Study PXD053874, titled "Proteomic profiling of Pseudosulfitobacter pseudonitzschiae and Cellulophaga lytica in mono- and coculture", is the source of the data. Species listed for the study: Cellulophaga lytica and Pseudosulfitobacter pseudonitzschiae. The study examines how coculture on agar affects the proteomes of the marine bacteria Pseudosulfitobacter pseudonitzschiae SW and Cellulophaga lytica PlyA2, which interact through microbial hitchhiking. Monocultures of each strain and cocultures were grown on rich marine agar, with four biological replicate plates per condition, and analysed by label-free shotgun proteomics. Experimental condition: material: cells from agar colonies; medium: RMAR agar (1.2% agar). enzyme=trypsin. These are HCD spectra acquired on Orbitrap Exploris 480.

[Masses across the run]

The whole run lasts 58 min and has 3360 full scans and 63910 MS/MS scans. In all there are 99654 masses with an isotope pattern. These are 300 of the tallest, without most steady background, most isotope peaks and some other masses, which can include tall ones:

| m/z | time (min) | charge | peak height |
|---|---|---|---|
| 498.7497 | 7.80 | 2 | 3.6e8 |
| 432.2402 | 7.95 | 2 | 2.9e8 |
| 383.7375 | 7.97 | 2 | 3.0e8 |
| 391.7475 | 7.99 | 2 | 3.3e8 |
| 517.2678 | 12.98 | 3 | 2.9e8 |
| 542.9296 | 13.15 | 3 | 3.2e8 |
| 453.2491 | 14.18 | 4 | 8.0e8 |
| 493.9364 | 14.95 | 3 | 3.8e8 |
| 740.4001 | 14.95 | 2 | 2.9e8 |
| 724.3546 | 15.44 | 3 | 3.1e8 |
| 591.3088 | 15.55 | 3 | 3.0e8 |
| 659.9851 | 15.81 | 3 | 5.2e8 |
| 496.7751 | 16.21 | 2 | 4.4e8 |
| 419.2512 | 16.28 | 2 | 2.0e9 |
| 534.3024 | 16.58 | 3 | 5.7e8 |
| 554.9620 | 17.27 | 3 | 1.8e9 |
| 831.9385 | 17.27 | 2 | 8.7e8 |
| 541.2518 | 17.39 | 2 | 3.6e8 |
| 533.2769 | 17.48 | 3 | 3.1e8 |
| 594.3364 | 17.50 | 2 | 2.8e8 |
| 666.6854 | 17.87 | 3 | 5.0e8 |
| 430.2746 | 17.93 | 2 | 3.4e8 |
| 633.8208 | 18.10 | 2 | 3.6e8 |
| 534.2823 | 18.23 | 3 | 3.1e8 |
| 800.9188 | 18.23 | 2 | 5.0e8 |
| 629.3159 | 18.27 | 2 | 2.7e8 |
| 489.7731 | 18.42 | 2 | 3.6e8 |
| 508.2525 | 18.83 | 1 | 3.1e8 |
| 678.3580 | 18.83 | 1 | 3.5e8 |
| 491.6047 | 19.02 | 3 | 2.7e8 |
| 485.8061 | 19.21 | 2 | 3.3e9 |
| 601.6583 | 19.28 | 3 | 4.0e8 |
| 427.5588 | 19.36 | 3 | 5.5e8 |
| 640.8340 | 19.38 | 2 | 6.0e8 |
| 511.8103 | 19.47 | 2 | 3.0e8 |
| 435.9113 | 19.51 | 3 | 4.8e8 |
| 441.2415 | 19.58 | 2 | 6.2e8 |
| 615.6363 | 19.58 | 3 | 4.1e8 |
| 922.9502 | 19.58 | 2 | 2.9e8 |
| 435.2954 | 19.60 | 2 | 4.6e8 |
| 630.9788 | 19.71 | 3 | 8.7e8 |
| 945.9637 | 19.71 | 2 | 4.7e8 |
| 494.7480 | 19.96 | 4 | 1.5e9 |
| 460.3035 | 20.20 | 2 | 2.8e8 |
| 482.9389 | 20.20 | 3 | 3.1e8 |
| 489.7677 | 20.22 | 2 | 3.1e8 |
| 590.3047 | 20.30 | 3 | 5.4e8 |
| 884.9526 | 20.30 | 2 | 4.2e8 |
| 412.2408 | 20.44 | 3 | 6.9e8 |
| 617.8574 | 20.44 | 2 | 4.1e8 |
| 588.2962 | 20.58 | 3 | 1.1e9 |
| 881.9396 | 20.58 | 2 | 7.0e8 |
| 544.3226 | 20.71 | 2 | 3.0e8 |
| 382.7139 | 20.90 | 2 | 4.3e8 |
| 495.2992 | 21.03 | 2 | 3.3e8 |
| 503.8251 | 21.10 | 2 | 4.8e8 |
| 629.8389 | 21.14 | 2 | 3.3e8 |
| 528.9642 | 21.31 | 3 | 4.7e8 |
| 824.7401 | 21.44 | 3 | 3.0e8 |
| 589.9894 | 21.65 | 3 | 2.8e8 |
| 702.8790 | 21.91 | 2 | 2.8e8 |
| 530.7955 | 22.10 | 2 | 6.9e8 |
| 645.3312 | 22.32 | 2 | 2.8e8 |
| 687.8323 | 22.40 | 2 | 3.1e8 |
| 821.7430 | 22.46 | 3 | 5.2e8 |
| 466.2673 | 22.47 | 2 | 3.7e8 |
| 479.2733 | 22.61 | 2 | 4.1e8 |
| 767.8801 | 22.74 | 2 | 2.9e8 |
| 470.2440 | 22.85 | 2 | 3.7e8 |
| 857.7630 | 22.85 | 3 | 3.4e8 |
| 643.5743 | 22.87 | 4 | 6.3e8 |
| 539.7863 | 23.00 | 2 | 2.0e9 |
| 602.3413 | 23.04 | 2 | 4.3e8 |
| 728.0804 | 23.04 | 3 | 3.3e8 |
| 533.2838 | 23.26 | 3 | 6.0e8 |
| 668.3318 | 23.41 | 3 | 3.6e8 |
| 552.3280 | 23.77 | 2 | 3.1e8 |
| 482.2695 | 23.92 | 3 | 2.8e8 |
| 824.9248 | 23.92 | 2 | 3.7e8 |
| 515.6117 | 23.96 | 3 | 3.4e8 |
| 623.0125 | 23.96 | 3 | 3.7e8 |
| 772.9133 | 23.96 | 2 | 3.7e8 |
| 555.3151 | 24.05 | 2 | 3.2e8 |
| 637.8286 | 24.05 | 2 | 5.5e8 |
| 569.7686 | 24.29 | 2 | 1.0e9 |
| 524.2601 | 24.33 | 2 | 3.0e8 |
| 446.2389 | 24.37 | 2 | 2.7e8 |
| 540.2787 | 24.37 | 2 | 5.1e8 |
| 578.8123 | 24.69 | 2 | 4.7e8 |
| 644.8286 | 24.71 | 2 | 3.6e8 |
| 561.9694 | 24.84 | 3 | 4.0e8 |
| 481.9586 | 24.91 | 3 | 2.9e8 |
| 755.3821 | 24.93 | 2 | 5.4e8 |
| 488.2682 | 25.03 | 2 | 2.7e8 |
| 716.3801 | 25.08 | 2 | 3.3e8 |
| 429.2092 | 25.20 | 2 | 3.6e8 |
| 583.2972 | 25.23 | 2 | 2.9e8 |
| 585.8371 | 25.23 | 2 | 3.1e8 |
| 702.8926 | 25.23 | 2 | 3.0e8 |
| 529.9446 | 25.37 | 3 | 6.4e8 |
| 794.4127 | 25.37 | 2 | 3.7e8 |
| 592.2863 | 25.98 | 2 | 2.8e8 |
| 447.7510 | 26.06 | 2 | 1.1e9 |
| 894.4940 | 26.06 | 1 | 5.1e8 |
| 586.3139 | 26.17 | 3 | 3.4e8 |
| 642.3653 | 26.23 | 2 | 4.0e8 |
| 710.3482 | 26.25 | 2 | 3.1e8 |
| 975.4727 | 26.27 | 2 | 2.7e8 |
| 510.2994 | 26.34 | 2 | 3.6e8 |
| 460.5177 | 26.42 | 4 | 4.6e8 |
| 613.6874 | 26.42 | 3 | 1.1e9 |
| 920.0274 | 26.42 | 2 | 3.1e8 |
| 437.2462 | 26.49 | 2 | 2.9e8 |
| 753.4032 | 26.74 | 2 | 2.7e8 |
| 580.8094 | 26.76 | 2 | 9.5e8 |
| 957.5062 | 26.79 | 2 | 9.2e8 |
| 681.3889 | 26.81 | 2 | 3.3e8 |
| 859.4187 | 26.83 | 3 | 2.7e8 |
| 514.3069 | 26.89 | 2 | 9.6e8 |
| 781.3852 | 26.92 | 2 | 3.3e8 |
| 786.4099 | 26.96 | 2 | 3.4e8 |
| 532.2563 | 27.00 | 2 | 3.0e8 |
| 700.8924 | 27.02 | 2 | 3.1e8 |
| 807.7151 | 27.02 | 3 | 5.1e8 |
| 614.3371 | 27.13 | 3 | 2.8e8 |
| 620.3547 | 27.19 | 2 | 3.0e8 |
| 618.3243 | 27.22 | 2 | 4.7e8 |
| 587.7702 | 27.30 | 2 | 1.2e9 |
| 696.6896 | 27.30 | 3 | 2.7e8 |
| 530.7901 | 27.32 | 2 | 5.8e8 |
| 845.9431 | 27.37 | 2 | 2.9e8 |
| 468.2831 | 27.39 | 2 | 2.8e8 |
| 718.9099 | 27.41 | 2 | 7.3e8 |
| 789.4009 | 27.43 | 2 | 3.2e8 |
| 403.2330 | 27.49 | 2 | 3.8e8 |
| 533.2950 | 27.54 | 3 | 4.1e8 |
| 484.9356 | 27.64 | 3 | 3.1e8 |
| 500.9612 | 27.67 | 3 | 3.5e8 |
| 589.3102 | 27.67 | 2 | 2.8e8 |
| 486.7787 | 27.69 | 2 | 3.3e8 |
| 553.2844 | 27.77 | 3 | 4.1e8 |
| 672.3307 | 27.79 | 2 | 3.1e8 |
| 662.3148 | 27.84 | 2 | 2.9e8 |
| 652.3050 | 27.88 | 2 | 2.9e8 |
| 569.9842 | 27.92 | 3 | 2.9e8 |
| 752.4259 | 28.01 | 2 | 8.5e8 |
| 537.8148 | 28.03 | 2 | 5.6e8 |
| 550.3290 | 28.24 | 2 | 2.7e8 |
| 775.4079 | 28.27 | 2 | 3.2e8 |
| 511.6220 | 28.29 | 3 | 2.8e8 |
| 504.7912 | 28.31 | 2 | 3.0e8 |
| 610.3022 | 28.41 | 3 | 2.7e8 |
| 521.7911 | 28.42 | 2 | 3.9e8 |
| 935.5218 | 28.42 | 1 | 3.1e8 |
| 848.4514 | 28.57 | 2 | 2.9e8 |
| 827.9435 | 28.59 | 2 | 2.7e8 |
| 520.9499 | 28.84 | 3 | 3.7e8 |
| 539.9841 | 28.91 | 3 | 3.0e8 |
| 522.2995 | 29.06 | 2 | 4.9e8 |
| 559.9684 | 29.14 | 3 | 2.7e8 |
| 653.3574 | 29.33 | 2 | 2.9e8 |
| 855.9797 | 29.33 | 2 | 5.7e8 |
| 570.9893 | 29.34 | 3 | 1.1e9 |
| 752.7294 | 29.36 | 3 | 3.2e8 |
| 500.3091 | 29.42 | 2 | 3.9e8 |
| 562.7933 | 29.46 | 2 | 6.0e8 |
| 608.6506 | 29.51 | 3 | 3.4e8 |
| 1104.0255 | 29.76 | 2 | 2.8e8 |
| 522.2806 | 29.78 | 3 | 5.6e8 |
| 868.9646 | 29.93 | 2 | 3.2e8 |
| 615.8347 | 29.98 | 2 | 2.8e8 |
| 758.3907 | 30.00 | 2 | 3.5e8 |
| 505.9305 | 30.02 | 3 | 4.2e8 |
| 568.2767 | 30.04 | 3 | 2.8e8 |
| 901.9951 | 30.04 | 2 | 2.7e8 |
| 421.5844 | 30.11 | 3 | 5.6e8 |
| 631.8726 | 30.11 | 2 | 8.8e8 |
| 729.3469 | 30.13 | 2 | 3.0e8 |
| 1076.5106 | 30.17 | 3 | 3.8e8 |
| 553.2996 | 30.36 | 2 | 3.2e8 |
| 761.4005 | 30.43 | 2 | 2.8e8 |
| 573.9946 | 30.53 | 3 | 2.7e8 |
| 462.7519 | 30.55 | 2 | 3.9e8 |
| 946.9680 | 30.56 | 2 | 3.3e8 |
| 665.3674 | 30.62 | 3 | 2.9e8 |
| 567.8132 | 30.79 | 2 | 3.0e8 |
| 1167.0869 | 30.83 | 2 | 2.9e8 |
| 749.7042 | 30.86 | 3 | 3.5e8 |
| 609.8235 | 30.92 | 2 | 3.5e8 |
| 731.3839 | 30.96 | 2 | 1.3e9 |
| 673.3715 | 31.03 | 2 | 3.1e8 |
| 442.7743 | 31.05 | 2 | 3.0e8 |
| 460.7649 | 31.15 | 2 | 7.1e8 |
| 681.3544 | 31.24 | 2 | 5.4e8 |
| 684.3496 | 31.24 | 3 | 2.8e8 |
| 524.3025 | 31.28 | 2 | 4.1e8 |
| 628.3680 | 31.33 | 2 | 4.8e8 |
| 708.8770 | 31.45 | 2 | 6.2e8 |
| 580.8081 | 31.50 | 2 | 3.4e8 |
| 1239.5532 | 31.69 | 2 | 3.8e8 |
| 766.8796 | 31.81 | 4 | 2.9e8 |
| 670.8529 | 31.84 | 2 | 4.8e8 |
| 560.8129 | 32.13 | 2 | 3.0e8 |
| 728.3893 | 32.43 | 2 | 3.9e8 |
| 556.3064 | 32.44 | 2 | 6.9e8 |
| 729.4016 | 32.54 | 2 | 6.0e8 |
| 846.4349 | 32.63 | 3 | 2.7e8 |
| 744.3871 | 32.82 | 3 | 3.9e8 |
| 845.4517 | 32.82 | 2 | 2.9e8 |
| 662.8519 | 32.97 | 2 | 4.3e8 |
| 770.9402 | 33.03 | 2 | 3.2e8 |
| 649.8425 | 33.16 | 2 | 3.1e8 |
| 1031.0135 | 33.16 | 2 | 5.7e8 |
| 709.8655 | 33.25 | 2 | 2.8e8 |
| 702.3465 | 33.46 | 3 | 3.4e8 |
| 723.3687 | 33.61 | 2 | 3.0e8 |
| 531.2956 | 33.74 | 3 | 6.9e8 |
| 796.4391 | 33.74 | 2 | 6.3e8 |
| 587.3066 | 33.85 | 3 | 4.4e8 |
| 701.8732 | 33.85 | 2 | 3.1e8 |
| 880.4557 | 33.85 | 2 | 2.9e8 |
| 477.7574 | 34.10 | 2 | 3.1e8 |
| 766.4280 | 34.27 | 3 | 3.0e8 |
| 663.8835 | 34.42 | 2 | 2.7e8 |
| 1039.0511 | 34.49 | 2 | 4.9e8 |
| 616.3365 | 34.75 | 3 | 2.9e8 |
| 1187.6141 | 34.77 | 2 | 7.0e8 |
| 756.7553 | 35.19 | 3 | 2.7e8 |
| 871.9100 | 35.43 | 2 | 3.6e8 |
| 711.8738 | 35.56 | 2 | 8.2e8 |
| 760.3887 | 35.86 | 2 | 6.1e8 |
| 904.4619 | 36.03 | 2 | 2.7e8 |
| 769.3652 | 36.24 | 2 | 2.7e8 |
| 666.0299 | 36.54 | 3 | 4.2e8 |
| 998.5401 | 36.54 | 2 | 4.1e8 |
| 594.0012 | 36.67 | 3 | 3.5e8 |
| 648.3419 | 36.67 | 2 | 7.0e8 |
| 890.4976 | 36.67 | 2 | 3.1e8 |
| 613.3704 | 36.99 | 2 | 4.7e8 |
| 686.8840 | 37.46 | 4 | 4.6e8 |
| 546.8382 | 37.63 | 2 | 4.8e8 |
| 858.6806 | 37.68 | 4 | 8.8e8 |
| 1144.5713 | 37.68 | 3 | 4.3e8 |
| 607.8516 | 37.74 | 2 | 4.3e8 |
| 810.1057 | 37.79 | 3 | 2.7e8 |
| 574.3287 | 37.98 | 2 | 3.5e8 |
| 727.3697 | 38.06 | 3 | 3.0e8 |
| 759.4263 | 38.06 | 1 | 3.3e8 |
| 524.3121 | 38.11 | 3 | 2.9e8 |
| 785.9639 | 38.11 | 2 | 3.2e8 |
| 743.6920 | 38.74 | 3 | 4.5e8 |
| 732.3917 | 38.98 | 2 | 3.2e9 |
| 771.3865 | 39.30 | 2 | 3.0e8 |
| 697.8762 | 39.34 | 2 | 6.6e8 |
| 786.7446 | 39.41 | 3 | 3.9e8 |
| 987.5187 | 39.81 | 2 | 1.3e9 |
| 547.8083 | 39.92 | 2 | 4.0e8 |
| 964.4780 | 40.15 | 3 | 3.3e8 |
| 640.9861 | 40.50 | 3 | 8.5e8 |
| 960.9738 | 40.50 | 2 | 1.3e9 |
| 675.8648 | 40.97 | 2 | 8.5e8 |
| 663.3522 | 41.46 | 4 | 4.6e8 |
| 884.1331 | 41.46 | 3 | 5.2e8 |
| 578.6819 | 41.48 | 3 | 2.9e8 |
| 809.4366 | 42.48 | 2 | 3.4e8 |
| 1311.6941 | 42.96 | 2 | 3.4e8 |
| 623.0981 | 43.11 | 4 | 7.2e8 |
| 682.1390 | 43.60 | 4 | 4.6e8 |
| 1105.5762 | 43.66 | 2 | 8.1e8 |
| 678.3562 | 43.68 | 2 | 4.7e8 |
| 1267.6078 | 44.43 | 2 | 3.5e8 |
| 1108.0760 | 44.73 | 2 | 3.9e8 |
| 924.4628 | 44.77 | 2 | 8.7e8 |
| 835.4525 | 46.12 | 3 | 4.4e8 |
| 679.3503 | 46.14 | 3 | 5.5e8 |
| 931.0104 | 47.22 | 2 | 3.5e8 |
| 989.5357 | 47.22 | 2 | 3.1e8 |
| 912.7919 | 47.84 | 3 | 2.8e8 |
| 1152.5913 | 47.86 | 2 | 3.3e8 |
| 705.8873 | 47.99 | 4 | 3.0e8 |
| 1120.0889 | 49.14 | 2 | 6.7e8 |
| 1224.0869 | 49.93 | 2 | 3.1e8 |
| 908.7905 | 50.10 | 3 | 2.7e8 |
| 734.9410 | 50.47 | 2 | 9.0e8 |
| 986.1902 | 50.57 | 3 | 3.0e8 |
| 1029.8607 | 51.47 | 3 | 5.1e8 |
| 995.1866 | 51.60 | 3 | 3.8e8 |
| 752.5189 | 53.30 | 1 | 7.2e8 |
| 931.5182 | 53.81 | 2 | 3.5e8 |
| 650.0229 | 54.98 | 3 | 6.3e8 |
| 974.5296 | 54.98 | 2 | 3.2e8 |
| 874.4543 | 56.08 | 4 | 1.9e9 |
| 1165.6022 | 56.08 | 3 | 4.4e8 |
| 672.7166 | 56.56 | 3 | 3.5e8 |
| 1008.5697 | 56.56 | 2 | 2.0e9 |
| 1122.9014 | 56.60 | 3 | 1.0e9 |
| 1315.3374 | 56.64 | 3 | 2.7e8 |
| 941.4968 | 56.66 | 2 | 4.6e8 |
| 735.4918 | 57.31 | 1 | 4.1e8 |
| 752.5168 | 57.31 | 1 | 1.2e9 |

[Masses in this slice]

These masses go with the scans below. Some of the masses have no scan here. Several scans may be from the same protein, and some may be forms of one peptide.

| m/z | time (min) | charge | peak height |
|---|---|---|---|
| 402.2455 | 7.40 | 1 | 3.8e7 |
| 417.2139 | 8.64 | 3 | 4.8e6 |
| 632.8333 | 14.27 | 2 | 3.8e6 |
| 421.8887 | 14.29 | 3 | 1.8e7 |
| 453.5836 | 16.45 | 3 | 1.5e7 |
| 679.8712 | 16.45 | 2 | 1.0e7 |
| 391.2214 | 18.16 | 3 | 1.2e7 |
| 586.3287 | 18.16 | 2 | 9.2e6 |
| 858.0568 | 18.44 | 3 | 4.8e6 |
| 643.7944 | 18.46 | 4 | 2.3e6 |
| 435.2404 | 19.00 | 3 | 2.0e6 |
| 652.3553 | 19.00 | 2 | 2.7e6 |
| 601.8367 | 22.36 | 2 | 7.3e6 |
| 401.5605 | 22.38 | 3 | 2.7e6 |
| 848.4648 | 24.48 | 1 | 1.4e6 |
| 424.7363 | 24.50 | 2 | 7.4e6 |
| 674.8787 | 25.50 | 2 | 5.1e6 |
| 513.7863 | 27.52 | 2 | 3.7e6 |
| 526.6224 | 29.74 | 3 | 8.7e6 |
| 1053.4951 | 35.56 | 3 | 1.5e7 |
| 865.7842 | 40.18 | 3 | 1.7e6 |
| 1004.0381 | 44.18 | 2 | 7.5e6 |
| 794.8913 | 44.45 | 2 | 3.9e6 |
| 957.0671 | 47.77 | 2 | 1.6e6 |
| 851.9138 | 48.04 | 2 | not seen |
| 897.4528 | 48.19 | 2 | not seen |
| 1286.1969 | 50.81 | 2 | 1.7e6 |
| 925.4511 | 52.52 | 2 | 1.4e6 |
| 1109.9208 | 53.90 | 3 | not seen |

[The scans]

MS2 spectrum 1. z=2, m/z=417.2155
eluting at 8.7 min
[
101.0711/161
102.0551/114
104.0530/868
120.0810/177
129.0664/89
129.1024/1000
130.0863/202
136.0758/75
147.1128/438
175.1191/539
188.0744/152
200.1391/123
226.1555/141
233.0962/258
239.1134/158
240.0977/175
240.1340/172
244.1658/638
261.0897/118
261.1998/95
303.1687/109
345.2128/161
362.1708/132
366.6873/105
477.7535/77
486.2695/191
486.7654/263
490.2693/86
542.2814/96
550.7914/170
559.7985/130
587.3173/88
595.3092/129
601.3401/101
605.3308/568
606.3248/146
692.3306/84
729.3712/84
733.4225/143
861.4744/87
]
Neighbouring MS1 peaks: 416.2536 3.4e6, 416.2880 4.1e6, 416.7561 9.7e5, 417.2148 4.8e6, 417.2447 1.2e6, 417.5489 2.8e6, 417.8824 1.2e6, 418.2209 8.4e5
Interpretation: HTSYTPK
P(correct): 50%
Alternatives: THSDFVK (20%)
Another sequence also explains some of the peaks.
Peak annotations (first sequence): 147.1128 -> y1, 244.1658 -> y2, 345.2128 -> y3, 595.3092 -> y5, 239.1134 -> b2, 129.1024 -> y1-H2O, 130.0863 -> y1-NH3, 226.1555 -> y2-H2O, 490.2693 -> y4-H2O, 362.1708 -> YTP internal, 136.0758 -> imm. Y

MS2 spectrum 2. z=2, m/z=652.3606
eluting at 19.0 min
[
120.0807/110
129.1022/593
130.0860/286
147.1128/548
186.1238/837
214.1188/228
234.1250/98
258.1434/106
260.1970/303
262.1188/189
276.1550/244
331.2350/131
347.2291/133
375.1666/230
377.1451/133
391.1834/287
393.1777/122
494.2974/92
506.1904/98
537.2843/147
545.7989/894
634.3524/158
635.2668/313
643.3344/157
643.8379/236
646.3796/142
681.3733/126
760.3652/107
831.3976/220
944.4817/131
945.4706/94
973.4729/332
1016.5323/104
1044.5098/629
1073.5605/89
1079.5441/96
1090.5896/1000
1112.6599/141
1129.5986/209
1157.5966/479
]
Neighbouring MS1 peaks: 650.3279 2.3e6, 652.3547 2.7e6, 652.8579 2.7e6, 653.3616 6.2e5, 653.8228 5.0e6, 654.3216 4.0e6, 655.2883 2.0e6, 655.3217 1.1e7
Interpretation: NVPVRDYEALK
P(correct): 90%
Peak annotations: 147.1128 -> y1, 260.1970 -> y2, 331.2350 -> y3, 1090.5896 -> y9, 545.7989 -> y9^2, 214.1188 -> b2, 681.3733 -> b6, 973.4729 -> b8, 1044.5098 -> b9, 1157.5966 -> b10, 129.1022 -> y1-H2O, 130.0860 -> y1-NH3, 1073.5605 -> y9-NH3, 537.2843 -> y9-NH3^2, 186.1238 -> a2, 1129.5986 -> a10, 643.8379 -> precursor-NH3^2, 760.3652 -> PVRDYE internal

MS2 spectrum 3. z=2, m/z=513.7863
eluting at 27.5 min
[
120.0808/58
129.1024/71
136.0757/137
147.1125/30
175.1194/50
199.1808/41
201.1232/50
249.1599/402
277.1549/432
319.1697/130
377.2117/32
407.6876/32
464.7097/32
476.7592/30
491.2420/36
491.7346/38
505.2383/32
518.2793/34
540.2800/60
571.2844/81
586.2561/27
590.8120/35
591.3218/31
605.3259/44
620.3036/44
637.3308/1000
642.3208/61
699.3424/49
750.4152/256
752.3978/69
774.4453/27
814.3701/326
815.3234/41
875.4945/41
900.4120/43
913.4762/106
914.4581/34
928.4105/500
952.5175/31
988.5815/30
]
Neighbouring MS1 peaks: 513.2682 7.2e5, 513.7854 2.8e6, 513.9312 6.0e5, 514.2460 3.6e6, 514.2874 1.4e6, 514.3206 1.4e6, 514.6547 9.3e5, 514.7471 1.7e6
Interpretation: IYIPYTTR
P(correct): 99%
Peak annotations: 175.1194 -> y1, 377.2117 -> y3, 540.2800 -> y4, 637.3308 -> y5, 319.1697 -> y5^2, 750.4152 -> y6, 913.4762 -> y7, 277.1549 -> b2, 620.3036 -> y5-NH3, 249.1599 -> a2, 136.0757 -> imm. Y

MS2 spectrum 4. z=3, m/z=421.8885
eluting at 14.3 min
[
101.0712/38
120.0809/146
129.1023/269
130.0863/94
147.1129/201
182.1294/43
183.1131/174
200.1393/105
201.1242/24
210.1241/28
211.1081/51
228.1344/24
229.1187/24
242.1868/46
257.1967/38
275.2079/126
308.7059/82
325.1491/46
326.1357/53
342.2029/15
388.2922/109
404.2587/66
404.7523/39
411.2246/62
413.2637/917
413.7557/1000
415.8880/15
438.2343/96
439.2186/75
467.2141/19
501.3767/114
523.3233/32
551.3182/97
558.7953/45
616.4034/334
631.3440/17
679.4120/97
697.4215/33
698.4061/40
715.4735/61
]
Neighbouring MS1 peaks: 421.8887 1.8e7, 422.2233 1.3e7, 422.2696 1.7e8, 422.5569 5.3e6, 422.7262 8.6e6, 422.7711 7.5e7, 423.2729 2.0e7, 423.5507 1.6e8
Interpretation: FGKDHSFNAIK
P(correct): 80%
Peak annotations: 147.1129 -> y1, 558.7953 -> y10^2, 467.2141 -> b8^2, 129.1023 -> y1-H2O, 130.0863 -> y1-NH3, 242.1868 -> y2-H2O, 415.8880 -> precursor-H2O^3, 120.0809 -> imm. F
Further peaks fit a co-eluting peptide: QVDLLKK, charge 2, m/z 422.27; its peaks: 228.1344 -> b2, 275.2079 -> y2, 388.2922 -> y3, 501.3767 -> y4, 616.4034 -> y5, 697.4215 -> b6, 715.4735 -> y6

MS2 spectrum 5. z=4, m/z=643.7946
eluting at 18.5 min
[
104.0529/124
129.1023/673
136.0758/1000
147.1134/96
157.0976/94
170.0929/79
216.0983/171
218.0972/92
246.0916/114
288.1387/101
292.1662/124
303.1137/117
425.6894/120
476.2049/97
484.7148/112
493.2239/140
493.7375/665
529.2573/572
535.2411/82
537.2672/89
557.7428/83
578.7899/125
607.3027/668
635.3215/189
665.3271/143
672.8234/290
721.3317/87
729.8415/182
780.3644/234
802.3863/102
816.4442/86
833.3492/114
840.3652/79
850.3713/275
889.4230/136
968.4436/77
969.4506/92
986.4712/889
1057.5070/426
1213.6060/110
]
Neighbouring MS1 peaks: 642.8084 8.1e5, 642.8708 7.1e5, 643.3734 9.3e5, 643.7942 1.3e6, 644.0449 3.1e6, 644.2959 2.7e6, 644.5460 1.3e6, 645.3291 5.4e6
Interpretation: YKNESNNYTNMGVAPSHQFNEK
P(correct): 99%
Peak annotations: 147.1134 -> y1, 537.2672 -> y4, 665.3271 -> y5, 802.3863 -> y6, 889.4230 -> y7, 986.4712 -> y8, 493.7375 -> y8^2, 1057.5070 -> y9, 529.2573 -> y9^2, 578.7899 -> y10^2, 1213.6060 -> y11, 607.3027 -> y11^2, 672.8234 -> y12^2, 729.8415 -> y13^2, 780.3644 -> y14^2, 292.1662 -> b2, 850.3713 -> b7, 425.6894 -> b7^2, 557.7428 -> b9^2, 129.1023 -> y1-H2O, 969.4506 -> y8-NH3, 721.3317 -> y13-NH3^2, 833.3492 -> b7-NH3, 157.0976 -> GV internal, 216.0983 -> TN internal, 218.0972 -> NM-CO internal, 246.0916 -> NM internal, 288.1387 -> MGV internal, 303.1137 -> NMG internal, 104.0529 -> imm. M, 136.0758 -> imm. Y

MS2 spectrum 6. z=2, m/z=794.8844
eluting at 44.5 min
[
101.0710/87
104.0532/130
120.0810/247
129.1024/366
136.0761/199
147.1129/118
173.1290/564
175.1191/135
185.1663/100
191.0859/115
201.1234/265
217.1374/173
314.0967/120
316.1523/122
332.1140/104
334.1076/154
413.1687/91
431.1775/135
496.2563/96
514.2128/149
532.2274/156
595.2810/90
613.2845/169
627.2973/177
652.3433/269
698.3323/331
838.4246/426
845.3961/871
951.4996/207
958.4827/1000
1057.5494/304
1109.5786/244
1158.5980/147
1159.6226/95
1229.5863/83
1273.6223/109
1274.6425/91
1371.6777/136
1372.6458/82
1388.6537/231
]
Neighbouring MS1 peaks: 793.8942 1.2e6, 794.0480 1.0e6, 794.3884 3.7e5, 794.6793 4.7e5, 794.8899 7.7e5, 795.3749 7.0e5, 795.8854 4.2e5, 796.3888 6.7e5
Interpretation: SLDDTVLFAMYASR
P(correct): 90%
Peak annotations: 175.1191 -> y1, 496.2563 -> y4, 627.2973 -> y5, 698.3323 -> y6, 845.3961 -> y7, 958.4827 -> y8, 1057.5494 -> y9, 1158.5980 -> y10, 1273.6223 -> y11, 1388.6537 -> y12, 201.1234 -> b2, 316.1523 -> b3, 431.1775 -> b4, 532.2274 -> b5, 413.1687 -> b4-H2O, 514.2128 -> b5-H2O, 613.2845 -> b6-H2O, 173.1290 -> a2, 104.0532 -> imm. M, 120.0810 -> imm. F, 136.0761 -> imm. Y

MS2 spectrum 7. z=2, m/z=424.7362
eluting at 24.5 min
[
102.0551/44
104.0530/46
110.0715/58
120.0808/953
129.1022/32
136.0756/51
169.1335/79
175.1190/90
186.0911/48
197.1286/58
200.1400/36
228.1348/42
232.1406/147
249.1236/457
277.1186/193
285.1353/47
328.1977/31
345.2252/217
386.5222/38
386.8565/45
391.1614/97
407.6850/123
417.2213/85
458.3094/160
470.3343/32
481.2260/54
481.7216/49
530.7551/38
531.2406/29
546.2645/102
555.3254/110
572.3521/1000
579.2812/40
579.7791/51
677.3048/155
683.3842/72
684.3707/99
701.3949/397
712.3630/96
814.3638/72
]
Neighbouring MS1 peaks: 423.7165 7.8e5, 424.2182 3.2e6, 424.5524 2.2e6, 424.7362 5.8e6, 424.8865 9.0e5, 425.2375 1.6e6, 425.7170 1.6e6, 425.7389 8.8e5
Interpretation: FENLIGR
P(correct): 99%
Peak annotations: 175.1190 -> y1, 232.1406 -> y2, 345.2252 -> y3, 458.3094 -> y4, 572.3521 -> y5, 701.3949 -> y6, 277.1186 -> b2, 391.1614 -> b3, 328.1977 -> y3-NH3, 555.3254 -> y5-NH3, 683.3842 -> y6-H2O, 684.3707 -> y6-NH3, 249.1236 -> a2, 200.1400 -> NL-CO internal, 228.1348 -> NL internal, 102.0551 -> imm. E, 120.0808 -> imm. F
Further peaks fit a co-eluting peptide: IPVFHMEAGNR, charge 3, m/z 424.22; its peaks: 417.2213 -> y4, 546.2645 -> y5, 677.3048 -> y6, 814.3638 -> y7

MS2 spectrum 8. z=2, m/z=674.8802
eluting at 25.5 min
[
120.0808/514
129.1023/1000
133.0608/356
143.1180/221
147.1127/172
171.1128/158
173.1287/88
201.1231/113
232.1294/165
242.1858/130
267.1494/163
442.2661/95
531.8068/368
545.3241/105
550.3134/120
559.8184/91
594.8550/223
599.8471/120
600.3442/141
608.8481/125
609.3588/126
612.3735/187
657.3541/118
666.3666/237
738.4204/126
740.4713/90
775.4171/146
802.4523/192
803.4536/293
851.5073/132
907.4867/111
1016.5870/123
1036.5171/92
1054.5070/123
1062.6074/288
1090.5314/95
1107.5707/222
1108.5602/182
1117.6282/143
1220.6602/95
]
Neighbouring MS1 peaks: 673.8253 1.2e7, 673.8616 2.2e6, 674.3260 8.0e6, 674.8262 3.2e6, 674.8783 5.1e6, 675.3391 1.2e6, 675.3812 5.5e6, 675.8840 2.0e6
Interpretation: KLAEGLKEFTVN
P(correct): 99%
Peak annotations: 133.0608 -> y1, 232.1294 -> y2, 907.4867 -> y8, 1036.5171 -> y9, 1107.5707 -> y10, 1220.6602 -> y11, 242.1858 -> b2, 442.2661 -> b4, 612.3735 -> b6, 740.4713 -> b7, 1016.5870 -> b9, 1117.6282 -> b10, 608.8481 -> b11^2, 1090.5314 -> y10-NH3, 851.5073 -> b8-H2O, 550.3134 -> b10-H2O^2, 599.8471 -> b11-H2O^2, 600.3442 -> b11-NH3^2, 666.3666 -> precursor-NH3^2, 143.1180 -> GL-CO internal, 171.1128 -> GL internal, 173.1287 -> TV-CO internal, 201.1231 -> TV internal, 120.0808 -> imm. F

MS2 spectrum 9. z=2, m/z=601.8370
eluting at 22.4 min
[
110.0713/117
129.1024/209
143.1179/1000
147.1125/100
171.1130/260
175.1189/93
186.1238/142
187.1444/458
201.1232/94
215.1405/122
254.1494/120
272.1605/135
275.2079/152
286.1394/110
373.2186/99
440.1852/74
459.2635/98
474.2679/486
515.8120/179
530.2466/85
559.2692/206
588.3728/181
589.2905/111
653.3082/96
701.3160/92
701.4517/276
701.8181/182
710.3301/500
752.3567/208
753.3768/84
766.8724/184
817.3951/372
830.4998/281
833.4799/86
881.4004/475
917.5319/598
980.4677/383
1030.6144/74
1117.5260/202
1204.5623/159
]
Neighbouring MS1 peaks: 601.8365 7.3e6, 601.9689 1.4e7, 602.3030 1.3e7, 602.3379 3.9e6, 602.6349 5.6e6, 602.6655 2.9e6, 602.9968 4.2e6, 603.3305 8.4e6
Interpretation: GDLSEIEAIKK
P(correct): 99%
Peak annotations: 147.1125 -> y1, 275.2079 -> y2, 588.3728 -> y5, 701.4517 -> y6, 830.4998 -> y7, 917.5319 -> y8, 459.2635 -> y8^2, 1030.6144 -> y9, 515.8120 -> y9^2, 286.1394 -> b3, 129.1024 -> y1-H2O

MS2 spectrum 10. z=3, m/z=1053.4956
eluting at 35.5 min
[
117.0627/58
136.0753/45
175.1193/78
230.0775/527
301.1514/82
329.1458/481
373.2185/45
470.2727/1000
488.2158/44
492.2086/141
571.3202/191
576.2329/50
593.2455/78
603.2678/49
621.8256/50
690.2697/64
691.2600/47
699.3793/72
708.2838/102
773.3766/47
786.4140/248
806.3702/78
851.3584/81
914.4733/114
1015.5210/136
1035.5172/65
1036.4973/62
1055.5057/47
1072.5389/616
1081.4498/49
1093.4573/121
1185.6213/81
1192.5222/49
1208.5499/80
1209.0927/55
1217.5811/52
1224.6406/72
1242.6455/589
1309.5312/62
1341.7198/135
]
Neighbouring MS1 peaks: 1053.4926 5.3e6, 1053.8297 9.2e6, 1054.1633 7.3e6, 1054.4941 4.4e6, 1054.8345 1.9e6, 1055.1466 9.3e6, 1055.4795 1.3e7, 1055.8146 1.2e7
Interpretation: none found

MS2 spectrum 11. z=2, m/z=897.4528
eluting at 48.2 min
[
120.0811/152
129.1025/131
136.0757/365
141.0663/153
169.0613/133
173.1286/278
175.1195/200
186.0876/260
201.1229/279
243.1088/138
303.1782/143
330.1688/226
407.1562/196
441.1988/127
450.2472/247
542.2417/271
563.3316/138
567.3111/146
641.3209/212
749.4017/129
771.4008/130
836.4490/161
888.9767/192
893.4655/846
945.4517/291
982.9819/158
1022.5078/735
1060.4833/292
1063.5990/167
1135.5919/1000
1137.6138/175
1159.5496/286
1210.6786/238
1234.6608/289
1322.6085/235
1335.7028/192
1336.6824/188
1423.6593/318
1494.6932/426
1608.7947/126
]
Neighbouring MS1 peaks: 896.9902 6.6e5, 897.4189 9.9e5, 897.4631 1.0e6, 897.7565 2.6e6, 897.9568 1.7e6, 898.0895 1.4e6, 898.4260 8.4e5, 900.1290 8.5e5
Interpretation: SLEETVLEGSWLFQR
P(correct): 90%
Peak annotations: 175.1195 -> y1, 303.1782 -> y2, 450.2472 -> y3, 563.3316 -> y4, 836.4490 -> y6, 893.4655 -> y7, 1022.5078 -> y8, 1135.5919 -> y9, 1234.6608 -> y10, 1335.7028 -> y11, 201.1229 -> b2, 330.1688 -> b3, 441.1988 -> b4-H2O, 542.2417 -> b5-H2O, 641.3209 -> b6-H2O, 173.1286 -> a2, 120.0811 -> imm. F

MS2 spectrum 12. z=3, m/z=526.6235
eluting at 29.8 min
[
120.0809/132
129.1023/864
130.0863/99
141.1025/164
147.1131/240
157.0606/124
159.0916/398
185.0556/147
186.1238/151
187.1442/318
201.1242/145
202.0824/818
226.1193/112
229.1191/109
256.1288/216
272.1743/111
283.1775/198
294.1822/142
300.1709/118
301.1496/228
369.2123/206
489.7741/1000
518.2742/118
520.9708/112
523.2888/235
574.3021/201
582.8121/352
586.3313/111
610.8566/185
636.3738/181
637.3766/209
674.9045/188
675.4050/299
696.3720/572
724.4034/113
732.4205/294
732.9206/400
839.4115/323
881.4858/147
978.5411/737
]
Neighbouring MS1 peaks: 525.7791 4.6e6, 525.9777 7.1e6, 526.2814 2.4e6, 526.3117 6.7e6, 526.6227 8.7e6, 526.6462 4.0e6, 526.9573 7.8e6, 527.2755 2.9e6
Interpretation: SNVLWPGKPAYFAK
P(correct): 99%
Peak annotations: 147.1131 -> y1, 696.3720 -> y6, 881.4858 -> y8, 978.5411 -> y9, 489.7741 -> y9^2, 582.8121 -> y10^2, 202.0824 -> b2, 301.1496 -> b3, 129.1023 -> y1-H2O, 130.0863 -> y1-NH3, 201.1242 -> y2-NH3, 256.1288 -> y4-NH3^2, 574.3021 -> y10-NH3^2, 185.0556 -> b2-NH3, 186.1238 -> GK internal, 272.1743 -> LW-CO internal, 283.1775 -> PGK internal, 300.1709 -> LW internal, 120.0809 -> imm. F, 159.0916 -> imm. W

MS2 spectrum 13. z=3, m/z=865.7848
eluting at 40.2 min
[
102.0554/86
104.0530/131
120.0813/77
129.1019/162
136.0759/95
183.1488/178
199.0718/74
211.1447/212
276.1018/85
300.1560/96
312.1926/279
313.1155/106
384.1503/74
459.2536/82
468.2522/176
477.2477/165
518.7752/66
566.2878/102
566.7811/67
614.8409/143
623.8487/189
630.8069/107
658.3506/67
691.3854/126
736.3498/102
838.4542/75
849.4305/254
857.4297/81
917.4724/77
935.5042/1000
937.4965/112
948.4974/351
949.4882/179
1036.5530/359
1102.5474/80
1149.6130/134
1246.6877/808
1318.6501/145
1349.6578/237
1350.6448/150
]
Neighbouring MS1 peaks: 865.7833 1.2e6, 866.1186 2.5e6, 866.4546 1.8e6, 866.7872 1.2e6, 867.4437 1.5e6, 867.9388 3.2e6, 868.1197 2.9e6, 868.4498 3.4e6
Interpretation: SGMANKFLVGGSEAPLTPFTIAQMK
P(correct): 90%
Peak annotations: 477.2477 -> y4, 691.3854 -> y6, 838.4542 -> y7, 935.5042 -> y8, 468.2522 -> y8^2, 1036.5530 -> y9, 518.7752 -> y9^2, 1246.6877 -> y11, 623.8487 -> y11^2, 276.1018 -> b3, 736.3498 -> b7, 849.4305 -> b8, 948.4974 -> b9, 1349.6578 -> b14, 129.1019 -> y1-H2O, 459.2536 -> y8-H2O^2, 614.8409 -> y11-H2O^2, 566.2878 -> b12-H2O^2, 566.7811 -> b12-NH3^2, 630.8069 -> b13-H2O^2, 183.1488 -> PL-CO internal, 211.1447 -> PL internal, 312.1926 -> PLT internal, 102.0554 -> imm. E, 104.0530 -> imm. M, 120.0813 -> imm. F

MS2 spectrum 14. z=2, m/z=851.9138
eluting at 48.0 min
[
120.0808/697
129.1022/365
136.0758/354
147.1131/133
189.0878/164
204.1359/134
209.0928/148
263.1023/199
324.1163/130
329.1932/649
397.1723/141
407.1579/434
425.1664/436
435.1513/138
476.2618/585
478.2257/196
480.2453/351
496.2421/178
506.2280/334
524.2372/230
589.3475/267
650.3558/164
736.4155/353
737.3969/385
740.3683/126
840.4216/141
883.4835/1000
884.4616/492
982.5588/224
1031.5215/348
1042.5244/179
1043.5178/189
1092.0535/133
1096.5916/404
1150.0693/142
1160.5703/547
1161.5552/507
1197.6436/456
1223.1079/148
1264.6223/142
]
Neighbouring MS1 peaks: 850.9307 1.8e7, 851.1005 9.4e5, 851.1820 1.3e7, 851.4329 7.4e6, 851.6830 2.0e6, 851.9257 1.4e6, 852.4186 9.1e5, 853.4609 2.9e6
Interpretation: FGDDATNVFFIFPGR
P(correct): 99%
Peak annotations: 329.1932 -> y3, 476.2618 -> y4, 589.3475 -> y5, 736.4155 -> y6, 883.4835 -> y7, 982.5588 -> y8, 1096.5916 -> y9, 1197.6436 -> y10, 435.1513 -> b4, 407.1579 -> a4, 120.0808 -> imm. F
Further peaks fit a co-eluting peptide: EPDTVEFFSGIFEGK, charge 2, m/z 851.40; its peaks: 147.1131 -> y1, 204.1359 -> y2, 480.2453 -> y4, 650.3558 -> y6, 1031.5215 -> y9, 1160.5703 -> y10

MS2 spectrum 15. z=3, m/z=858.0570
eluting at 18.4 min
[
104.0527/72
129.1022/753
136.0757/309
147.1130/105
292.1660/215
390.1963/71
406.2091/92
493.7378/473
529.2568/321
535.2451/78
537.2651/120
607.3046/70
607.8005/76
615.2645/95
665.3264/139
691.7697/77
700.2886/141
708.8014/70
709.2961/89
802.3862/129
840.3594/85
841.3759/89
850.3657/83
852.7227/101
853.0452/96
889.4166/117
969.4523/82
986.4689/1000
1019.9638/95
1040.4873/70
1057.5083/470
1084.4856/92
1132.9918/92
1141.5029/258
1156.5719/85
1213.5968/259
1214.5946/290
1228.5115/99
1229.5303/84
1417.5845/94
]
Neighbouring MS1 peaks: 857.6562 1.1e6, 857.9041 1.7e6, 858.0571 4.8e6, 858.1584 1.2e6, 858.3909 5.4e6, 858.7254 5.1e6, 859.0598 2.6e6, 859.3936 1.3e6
Same neutral mass as scan 5, at another charge and at about the same time. Shared peaks include scan 5's y6, y7, y8, y8^2, y9, y9^2, y11 and y11^2.
Interpretation: YKNESNNYTNMGVAPSHQFNEK
P(correct): 99%
Peak annotations: 147.1130 -> y1, 390.1963 -> y3, 537.2651 -> y4, 665.3264 -> y5, 802.3862 -> y6, 889.4166 -> y7, 986.4689 -> y8, 493.7378 -> y8^2, 1057.5083 -> y9, 529.2568 -> y9^2, 1156.5719 -> y10, 1213.5968 -> y11, 607.3046 -> y11^2, 292.1660 -> b2, 406.2091 -> b3, 535.2451 -> b4, 850.3657 -> b7, 1228.5115 -> b10, 708.8014 -> b12^2, 129.1022 -> y1-H2O, 969.4523 -> y8-NH3, 1040.4873 -> y9-NH3, 700.2886 -> b12-NH3^2, 104.0527 -> imm. M, 136.0757 -> imm. Y, 607.8005 -> y11^2 M+1, 1214.5946 -> y11 M+1

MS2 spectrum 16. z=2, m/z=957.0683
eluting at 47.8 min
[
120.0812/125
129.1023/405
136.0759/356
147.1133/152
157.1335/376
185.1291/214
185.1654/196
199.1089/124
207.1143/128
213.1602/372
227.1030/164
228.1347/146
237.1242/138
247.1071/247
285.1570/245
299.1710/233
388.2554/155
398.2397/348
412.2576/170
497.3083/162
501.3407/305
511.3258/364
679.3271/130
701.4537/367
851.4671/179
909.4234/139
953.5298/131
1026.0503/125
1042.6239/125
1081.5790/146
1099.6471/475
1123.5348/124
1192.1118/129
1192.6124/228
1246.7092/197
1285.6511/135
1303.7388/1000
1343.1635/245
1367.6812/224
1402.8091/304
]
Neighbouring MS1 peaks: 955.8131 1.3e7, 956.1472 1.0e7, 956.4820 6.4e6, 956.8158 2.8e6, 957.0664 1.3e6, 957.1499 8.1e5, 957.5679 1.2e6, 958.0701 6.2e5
Interpretation: VLINAVGFGGNAVSILLQK
P(correct): 99%
Peak annotations: 147.1133 -> y1, 388.2554 -> y3, 501.3407 -> y4, 701.4537 -> y6, 1042.6239 -> y10, 1099.6471 -> y11, 1246.7092 -> y12, 1303.7388 -> y13, 1402.8091 -> y14, 213.1602 -> b2, 511.3258 -> b5, 129.1023 -> y1-H2O, 185.1654 -> a2, 228.1347 -> IN internal, 285.1570 -> NAV internal, 299.1710 -> INA internal, 398.2397 -> INAV internal, 412.2576 -> LINA internal, 120.0812 -> imm. F

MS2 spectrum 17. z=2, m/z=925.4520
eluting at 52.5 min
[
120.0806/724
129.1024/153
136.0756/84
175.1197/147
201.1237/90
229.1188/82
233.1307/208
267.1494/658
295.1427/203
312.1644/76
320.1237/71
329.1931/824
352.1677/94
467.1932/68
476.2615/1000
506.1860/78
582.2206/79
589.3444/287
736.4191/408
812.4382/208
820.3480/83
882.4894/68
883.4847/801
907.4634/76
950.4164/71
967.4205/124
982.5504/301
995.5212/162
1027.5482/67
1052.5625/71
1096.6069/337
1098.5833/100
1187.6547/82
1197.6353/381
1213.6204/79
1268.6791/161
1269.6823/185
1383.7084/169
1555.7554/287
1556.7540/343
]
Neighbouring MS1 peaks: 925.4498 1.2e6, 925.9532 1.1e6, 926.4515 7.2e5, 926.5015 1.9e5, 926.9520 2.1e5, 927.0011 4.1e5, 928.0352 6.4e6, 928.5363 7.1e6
Against scan 14, this peptide measures about 147.08 Da heavier. Shared peaks include that scan's y3, y4, y5, y6, y7, y8, y9 and y10. Shifted by that mass: scan 14's b4 to 582.2206 (b5 here).
Interpretation: FFGDDATNVFFIFPGR
P(correct): 99%
Peak annotations: 175.1197 -> y1, 329.1931 -> y3, 476.2615 -> y4, 589.3444 -> y5, 736.4191 -> y6, 883.4847 -> y7, 982.5504 -> y8, 1096.6069 -> y9, 1197.6353 -> y10, 1268.6791 -> y11, 1383.7084 -> y12, 1555.7554 -> y14, 295.1427 -> b2, 352.1677 -> b3, 467.1932 -> b4, 582.2206 -> b5, 967.4205 -> b9, 312.1644 -> y3-NH3, 267.1494 -> a2, 320.1237 -> FGD internal, 120.0806 -> imm. F, 1269.6823 -> y11 M+1, 1556.7540 -> y14 M+1

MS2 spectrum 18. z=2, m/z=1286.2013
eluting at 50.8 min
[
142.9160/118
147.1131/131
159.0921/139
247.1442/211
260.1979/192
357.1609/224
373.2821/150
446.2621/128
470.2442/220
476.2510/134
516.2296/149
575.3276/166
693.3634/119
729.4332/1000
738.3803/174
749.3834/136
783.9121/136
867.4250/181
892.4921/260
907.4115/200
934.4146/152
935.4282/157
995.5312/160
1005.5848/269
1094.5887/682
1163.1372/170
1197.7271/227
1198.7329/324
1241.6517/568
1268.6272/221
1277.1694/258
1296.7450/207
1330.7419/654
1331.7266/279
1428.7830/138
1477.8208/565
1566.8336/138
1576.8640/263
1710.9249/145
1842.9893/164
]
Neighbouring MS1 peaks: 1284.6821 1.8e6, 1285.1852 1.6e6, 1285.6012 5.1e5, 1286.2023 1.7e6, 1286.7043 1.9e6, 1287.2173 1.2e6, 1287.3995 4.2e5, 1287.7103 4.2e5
Interpretation: none found

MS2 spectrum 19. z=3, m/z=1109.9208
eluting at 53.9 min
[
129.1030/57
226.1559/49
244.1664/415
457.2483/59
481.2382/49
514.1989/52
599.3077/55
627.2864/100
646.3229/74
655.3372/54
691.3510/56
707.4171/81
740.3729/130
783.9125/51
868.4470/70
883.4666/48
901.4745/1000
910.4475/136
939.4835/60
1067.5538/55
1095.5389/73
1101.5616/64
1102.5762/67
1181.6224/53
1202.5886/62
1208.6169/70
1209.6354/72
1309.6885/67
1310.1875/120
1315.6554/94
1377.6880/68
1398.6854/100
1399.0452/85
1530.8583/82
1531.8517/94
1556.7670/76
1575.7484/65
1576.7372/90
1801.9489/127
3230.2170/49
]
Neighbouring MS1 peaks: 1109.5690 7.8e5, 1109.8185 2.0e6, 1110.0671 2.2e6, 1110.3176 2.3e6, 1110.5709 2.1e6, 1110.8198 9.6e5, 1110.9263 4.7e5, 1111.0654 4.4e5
Interpretation: none found

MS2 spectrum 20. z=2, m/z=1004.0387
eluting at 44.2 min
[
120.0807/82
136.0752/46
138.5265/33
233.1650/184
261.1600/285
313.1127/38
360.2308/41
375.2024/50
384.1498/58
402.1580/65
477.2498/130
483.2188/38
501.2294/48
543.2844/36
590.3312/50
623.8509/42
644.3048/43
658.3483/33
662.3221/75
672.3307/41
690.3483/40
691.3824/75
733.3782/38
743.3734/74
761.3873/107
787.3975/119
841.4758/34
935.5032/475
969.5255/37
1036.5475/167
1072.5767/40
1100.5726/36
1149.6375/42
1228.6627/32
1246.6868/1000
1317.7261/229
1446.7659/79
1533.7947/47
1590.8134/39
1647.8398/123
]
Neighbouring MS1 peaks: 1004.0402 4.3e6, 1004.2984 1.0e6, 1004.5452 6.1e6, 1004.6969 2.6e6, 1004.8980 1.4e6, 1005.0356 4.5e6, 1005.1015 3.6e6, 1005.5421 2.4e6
Against scan 13, the neutral mass is about 588.27 Da lighter. Recurring here: that scan's y4, y6, y8, y9, y11 and y11^2. Shifted by that mass: that scan's b8 to 261.1600 (b2 here), b9 to 360.2308 (b3 here), b14 to 761.3873 (b8 here).
Interpretation: FLVGGSEAPLTPFTIAQMK
P(correct): 99%
Peak annotations: 477.2498 -> y4, 590.3312 -> y5, 691.3824 -> y6, 935.5032 -> y8, 1036.5475 -> y9, 1149.6375 -> y10, 1246.6868 -> y11, 623.8509 -> y11^2, 1317.7261 -> y12, 1446.7659 -> y13, 1533.7947 -> y14, 1590.8134 -> y15, 1647.8398 -> y16, 261.1600 -> b2, 360.2308 -> b3, 690.3483 -> b7, 761.3873 -> b8, 1072.5767 -> b11, 1228.6627 -> y11-H2O, 787.3975 -> y15-NH3^2, 672.3307 -> b7-H2O, 743.3734 -> b8-H2O, 233.1650 -> a2, 120.0807 -> imm. F

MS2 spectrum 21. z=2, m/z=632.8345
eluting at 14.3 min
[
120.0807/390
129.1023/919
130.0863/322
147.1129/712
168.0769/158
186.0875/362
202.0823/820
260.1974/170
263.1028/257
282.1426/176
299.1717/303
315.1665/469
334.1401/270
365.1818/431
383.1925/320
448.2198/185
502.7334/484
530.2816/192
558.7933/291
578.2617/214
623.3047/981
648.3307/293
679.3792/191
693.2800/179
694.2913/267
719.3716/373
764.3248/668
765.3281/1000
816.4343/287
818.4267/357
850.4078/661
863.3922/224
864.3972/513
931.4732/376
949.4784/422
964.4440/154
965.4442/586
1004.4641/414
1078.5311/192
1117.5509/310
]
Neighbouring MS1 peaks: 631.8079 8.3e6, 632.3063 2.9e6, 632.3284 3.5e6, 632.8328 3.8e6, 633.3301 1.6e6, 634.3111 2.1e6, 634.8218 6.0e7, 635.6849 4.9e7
Interpretation: FGKDHSFNAIK at M+1
P(correct): 90%
Peak annotations: 147.1129 -> y1, 260.1974 -> y2, 679.3792 -> y6, 816.4343 -> y7, 931.4732 -> y8, 530.2816 -> y9^2, 558.7933 -> y10^2, 448.2198 -> b4, 1004.4641 -> b9, 502.7334 -> b9^2, 1117.5509 -> b10, 129.1023 -> y1-H2O, 130.0863 -> y1-NH3, 299.1717 -> NAI internal, 120.0807 -> imm. F

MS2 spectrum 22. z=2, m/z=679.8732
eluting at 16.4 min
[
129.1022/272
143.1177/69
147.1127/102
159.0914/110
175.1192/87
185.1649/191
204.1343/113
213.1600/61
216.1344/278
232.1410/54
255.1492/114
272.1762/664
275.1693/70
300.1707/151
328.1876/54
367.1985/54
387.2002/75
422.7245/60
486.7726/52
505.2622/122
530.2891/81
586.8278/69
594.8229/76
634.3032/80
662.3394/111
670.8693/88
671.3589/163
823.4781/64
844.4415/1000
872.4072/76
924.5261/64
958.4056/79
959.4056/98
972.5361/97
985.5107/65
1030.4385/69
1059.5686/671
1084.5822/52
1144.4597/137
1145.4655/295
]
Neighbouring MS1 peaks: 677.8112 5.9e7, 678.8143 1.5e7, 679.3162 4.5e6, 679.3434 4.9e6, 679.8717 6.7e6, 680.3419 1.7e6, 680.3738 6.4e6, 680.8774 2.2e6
Interpretation: WISKPIETQEK
P(correct): 99%
Peak annotations: 147.1127 -> y1, 505.2622 -> y4, 634.3032 -> y5, 844.4415 -> y7, 422.7245 -> y7^2, 972.5361 -> y8, 486.7726 -> y8^2, 1059.5686 -> y9, 530.2891 -> y9^2, 586.8278 -> y10^2, 300.1707 -> b2, 387.2002 -> b3, 129.1022 -> y1-H2O, 272.1762 -> a2, 670.8693 -> precursor-H2O^2, 671.3589 -> precursor-NH3^2, 216.1344 -> SK internal, 159.0914 -> imm. W

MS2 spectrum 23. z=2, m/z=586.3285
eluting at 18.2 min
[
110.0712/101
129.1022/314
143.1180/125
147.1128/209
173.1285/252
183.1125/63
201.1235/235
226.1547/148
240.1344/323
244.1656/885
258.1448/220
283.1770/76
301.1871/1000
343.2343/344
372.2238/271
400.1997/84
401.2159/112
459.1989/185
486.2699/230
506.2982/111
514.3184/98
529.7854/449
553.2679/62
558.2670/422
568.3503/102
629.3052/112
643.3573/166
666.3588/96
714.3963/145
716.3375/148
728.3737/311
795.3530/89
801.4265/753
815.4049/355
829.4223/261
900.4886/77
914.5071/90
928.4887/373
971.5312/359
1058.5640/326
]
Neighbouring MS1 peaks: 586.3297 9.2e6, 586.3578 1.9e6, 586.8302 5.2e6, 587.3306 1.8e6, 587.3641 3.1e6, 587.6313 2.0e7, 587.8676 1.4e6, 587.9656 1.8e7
Interpretation: LSGISAHYVPK
P(correct): 99%
Peak annotations: 147.1128 -> y1, 244.1656 -> y2, 343.2343 -> y3, 506.2982 -> y4, 643.3573 -> y5, 714.3963 -> y6, 801.4265 -> y7, 401.2159 -> y7^2, 914.5071 -> y8, 971.5312 -> y9, 486.2699 -> y9^2, 1058.5640 -> y10, 529.7854 -> y10^2, 201.1235 -> b2, 258.1448 -> b3, 666.3588 -> b7, 829.4223 -> b8, 928.4887 -> b9, 129.1022 -> y1-H2O, 226.1547 -> y2-H2O, 183.1125 -> b2-H2O, 240.1344 -> b3-H2O, 173.1285 -> a2, 900.4886 -> a9, 400.1997 -> HYV internal, 459.1989 -> SAHY internal, 110.0712 -> imm. H

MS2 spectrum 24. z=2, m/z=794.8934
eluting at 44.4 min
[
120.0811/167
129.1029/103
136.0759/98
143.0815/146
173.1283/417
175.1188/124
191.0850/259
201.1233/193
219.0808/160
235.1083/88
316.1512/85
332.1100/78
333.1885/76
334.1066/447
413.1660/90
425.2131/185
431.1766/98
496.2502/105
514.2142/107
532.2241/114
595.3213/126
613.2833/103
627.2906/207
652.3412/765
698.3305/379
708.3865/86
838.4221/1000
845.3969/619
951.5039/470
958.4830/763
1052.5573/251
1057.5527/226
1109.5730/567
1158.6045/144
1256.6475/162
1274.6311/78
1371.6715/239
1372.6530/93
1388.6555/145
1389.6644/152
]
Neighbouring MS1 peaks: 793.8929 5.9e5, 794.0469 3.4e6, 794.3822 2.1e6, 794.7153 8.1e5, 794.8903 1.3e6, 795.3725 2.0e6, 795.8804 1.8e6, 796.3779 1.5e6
The same precursor as scan 6 and at about the same time. Recurring here: scan 6's y4, y5, y6, y7, y8, y9, y10 and y12.
Interpretation: SLDDTVLFAMYASR
P(correct): 99%
Peak annotations: 175.1188 -> y1, 333.1885 -> y3, 496.2502 -> y4, 627.2906 -> y5, 698.3305 -> y6, 845.3969 -> y7, 958.4830 -> y8, 1057.5527 -> y9, 1158.6045 -> y10, 1388.6555 -> y12, 201.1233 -> b2, 316.1512 -> b3, 431.1766 -> b4, 532.2241 -> b5, 413.1660 -> b4-H2O, 514.2142 -> b5-H2O, 613.2833 -> b6-H2O, 173.1283 -> a2, 235.1083 -> YA internal, 332.1100 -> DDT internal, 120.0811 -> imm. F, 136.0759 -> imm. Y, 1389.6644 -> y12 M+1

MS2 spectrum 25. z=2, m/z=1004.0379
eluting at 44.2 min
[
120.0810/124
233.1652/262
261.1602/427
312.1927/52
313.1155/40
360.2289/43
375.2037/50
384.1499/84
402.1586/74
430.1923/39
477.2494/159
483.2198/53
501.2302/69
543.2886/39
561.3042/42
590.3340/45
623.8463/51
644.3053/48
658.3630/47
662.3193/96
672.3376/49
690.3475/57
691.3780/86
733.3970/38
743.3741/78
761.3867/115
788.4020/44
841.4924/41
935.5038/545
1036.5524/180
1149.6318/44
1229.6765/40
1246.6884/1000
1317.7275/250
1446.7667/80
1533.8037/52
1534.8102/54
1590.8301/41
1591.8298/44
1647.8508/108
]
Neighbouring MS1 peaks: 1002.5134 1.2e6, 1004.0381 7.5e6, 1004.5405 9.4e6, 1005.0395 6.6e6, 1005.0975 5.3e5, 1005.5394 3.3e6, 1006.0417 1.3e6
The same precursor as scan 20 and at about the same time. The peaks in common include scan 20's y10, y11, y11^2, y12, y13, y14, y15 and y16.
Interpretation: FLVGGSEAPLTPFTIAQMK
P(correct): 99%
Peak annotations: 477.2494 -> y4, 590.3340 -> y5, 691.3780 -> y6, 935.5038 -> y8, 1036.5524 -> y9, 1149.6318 -> y10, 1246.6884 -> y11, 623.8463 -> y11^2, 1317.7275 -> y12, 1446.7667 -> y13, 1533.8037 -> y14, 1590.8301 -> y15, 1647.8508 -> y16, 261.1602 -> b2, 360.2289 -> b3, 561.3042 -> b6, 690.3475 -> b7, 761.3867 -> b8, 543.2886 -> b6-H2O, 672.3376 -> b7-H2O, 743.3741 -> b8-H2O, 233.1652 -> a2, 312.1927 -> PLT internal, 120.0810 -> imm. F, 1534.8102 -> y14 M+1, 1591.8298 -> y15 M+1

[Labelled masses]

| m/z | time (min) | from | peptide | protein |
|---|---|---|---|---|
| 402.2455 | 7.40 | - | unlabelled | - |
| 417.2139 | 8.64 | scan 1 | HTSYTPK (uncertain) | - |
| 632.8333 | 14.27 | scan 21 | FGKDHSFNAIK at M+1 | GH3 auxin-responsive promoter (F0RHD3) |
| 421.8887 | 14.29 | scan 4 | FGKDHSFNAIK (uncertain) | GH3 auxin-responsive promoter (F0RHD3), if the peptide is right |
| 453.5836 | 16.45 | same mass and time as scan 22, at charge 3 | WISKPIETQEK | GH3 auxin-responsive promoter (F0RHD3) |
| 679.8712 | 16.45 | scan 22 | WISKPIETQEK | GH3 auxin-responsive promoter (F0RHD3) |
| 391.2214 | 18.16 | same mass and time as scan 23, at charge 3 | LSGISAHYVPK | GH3 auxin-responsive promoter (F0RHD3) |
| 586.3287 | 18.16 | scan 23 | LSGISAHYVPK | GH3 auxin-responsive promoter (F0RHD3) |
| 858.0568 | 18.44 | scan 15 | YKNESNNYTNMGVAPSHQFNEK | Uncharacterized protein (F0RCL7) |
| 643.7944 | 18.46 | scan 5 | YKNESNNYTNMGVAPSHQFNEK | Uncharacterized protein (F0RCL7) |
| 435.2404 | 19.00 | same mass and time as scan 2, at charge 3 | NVPVRDYEALK | GH3 auxin-responsive promoter (F0RHD3) |
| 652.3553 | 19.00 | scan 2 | NVPVRDYEALK | GH3 auxin-responsive promoter (F0RHD3) |
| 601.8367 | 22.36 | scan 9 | GDLSEIEAIKK | Beta-ketoacyl-acyl-carrier-protein synthase I (F0REQ9) |
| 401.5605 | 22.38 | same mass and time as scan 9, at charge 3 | GDLSEIEAIKK | Beta-ketoacyl-acyl-carrier-protein synthase I (F0REQ9) |
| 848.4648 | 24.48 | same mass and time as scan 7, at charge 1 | FENLIGR | GH3 auxin-responsive promoter (F0RHD3) |
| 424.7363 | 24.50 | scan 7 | FENLIGR | GH3 auxin-responsive promoter (F0RHD3) |
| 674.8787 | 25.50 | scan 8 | KLAEGLKEFTVN | GH3 auxin-responsive promoter (F0RHD3) |
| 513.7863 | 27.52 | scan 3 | IYIPYTTR | Uncharacterized protein (F0RCL7) |
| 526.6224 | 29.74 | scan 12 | SNVLWPGKPAYFAK | GH3 auxin-responsive promoter (F0RHD3) |
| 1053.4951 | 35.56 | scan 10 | unlabelled | - |
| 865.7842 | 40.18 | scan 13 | SGMANKFLVGGSEAPLTPFTIAQMK | Beta-ketoacyl-acyl-carrier-protein synthase I (F0REQ9) |
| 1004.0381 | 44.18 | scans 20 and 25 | FLVGGSEAPLTPFTIAQMK | Beta-ketoacyl-acyl-carrier-protein synthase I (F0REQ9) |
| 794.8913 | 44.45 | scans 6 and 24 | SLDDTVLFAMYASR | Beta-ketoacyl-acyl-carrier-protein synthase I (F0REQ9) |
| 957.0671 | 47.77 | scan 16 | VLINAVGFGGNAVSILLQK | Beta-ketoacyl-acyl-carrier-protein synthase I (F0REQ9) |
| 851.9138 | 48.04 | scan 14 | FGDDATNVFFIFPGR | Uncharacterized protein (F0RCL7) |
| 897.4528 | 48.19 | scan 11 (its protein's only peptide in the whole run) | SLEETVLEGSWLFQR | Lipocalin-like domain-containing protein (F0RIF2) (rests on one peptide) |
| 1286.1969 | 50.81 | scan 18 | unlabelled | - |
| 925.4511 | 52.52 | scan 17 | FFGDDATNVFFIFPGR | Uncharacterized protein (F0RCL7) |
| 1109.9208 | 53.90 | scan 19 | unlabelled | - |

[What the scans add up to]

- Scans 2, 7, 8, 12, 21, 22 and 23: 7 peptides of GH3 auxin-responsive promoter (Celly_1347, F0RHD3). These scans cover residues 22-32, 46-56, 64-74, 85-98, 164-174, 257-263 and 487-498 of its 498 residues. Scan 4 may belong here too.
- Scans 3, 5, 14, 15 and 17: 4 peptides of Uncharacterized protein (Celly_1891, F0RCL7). These scans cover residues 52-67, 114-135 and 202-209 of its 409 residues.
- Scans 6, 9, 13, 16, 20, 24 and 25: 5 peptides of Beta-ketoacyl-acyl-carrier-protein synthase I (Celly_1035, F0REQ9). These scans cover residues 67-80, 171-195, 296-306 and 364-382 of its 384 residues.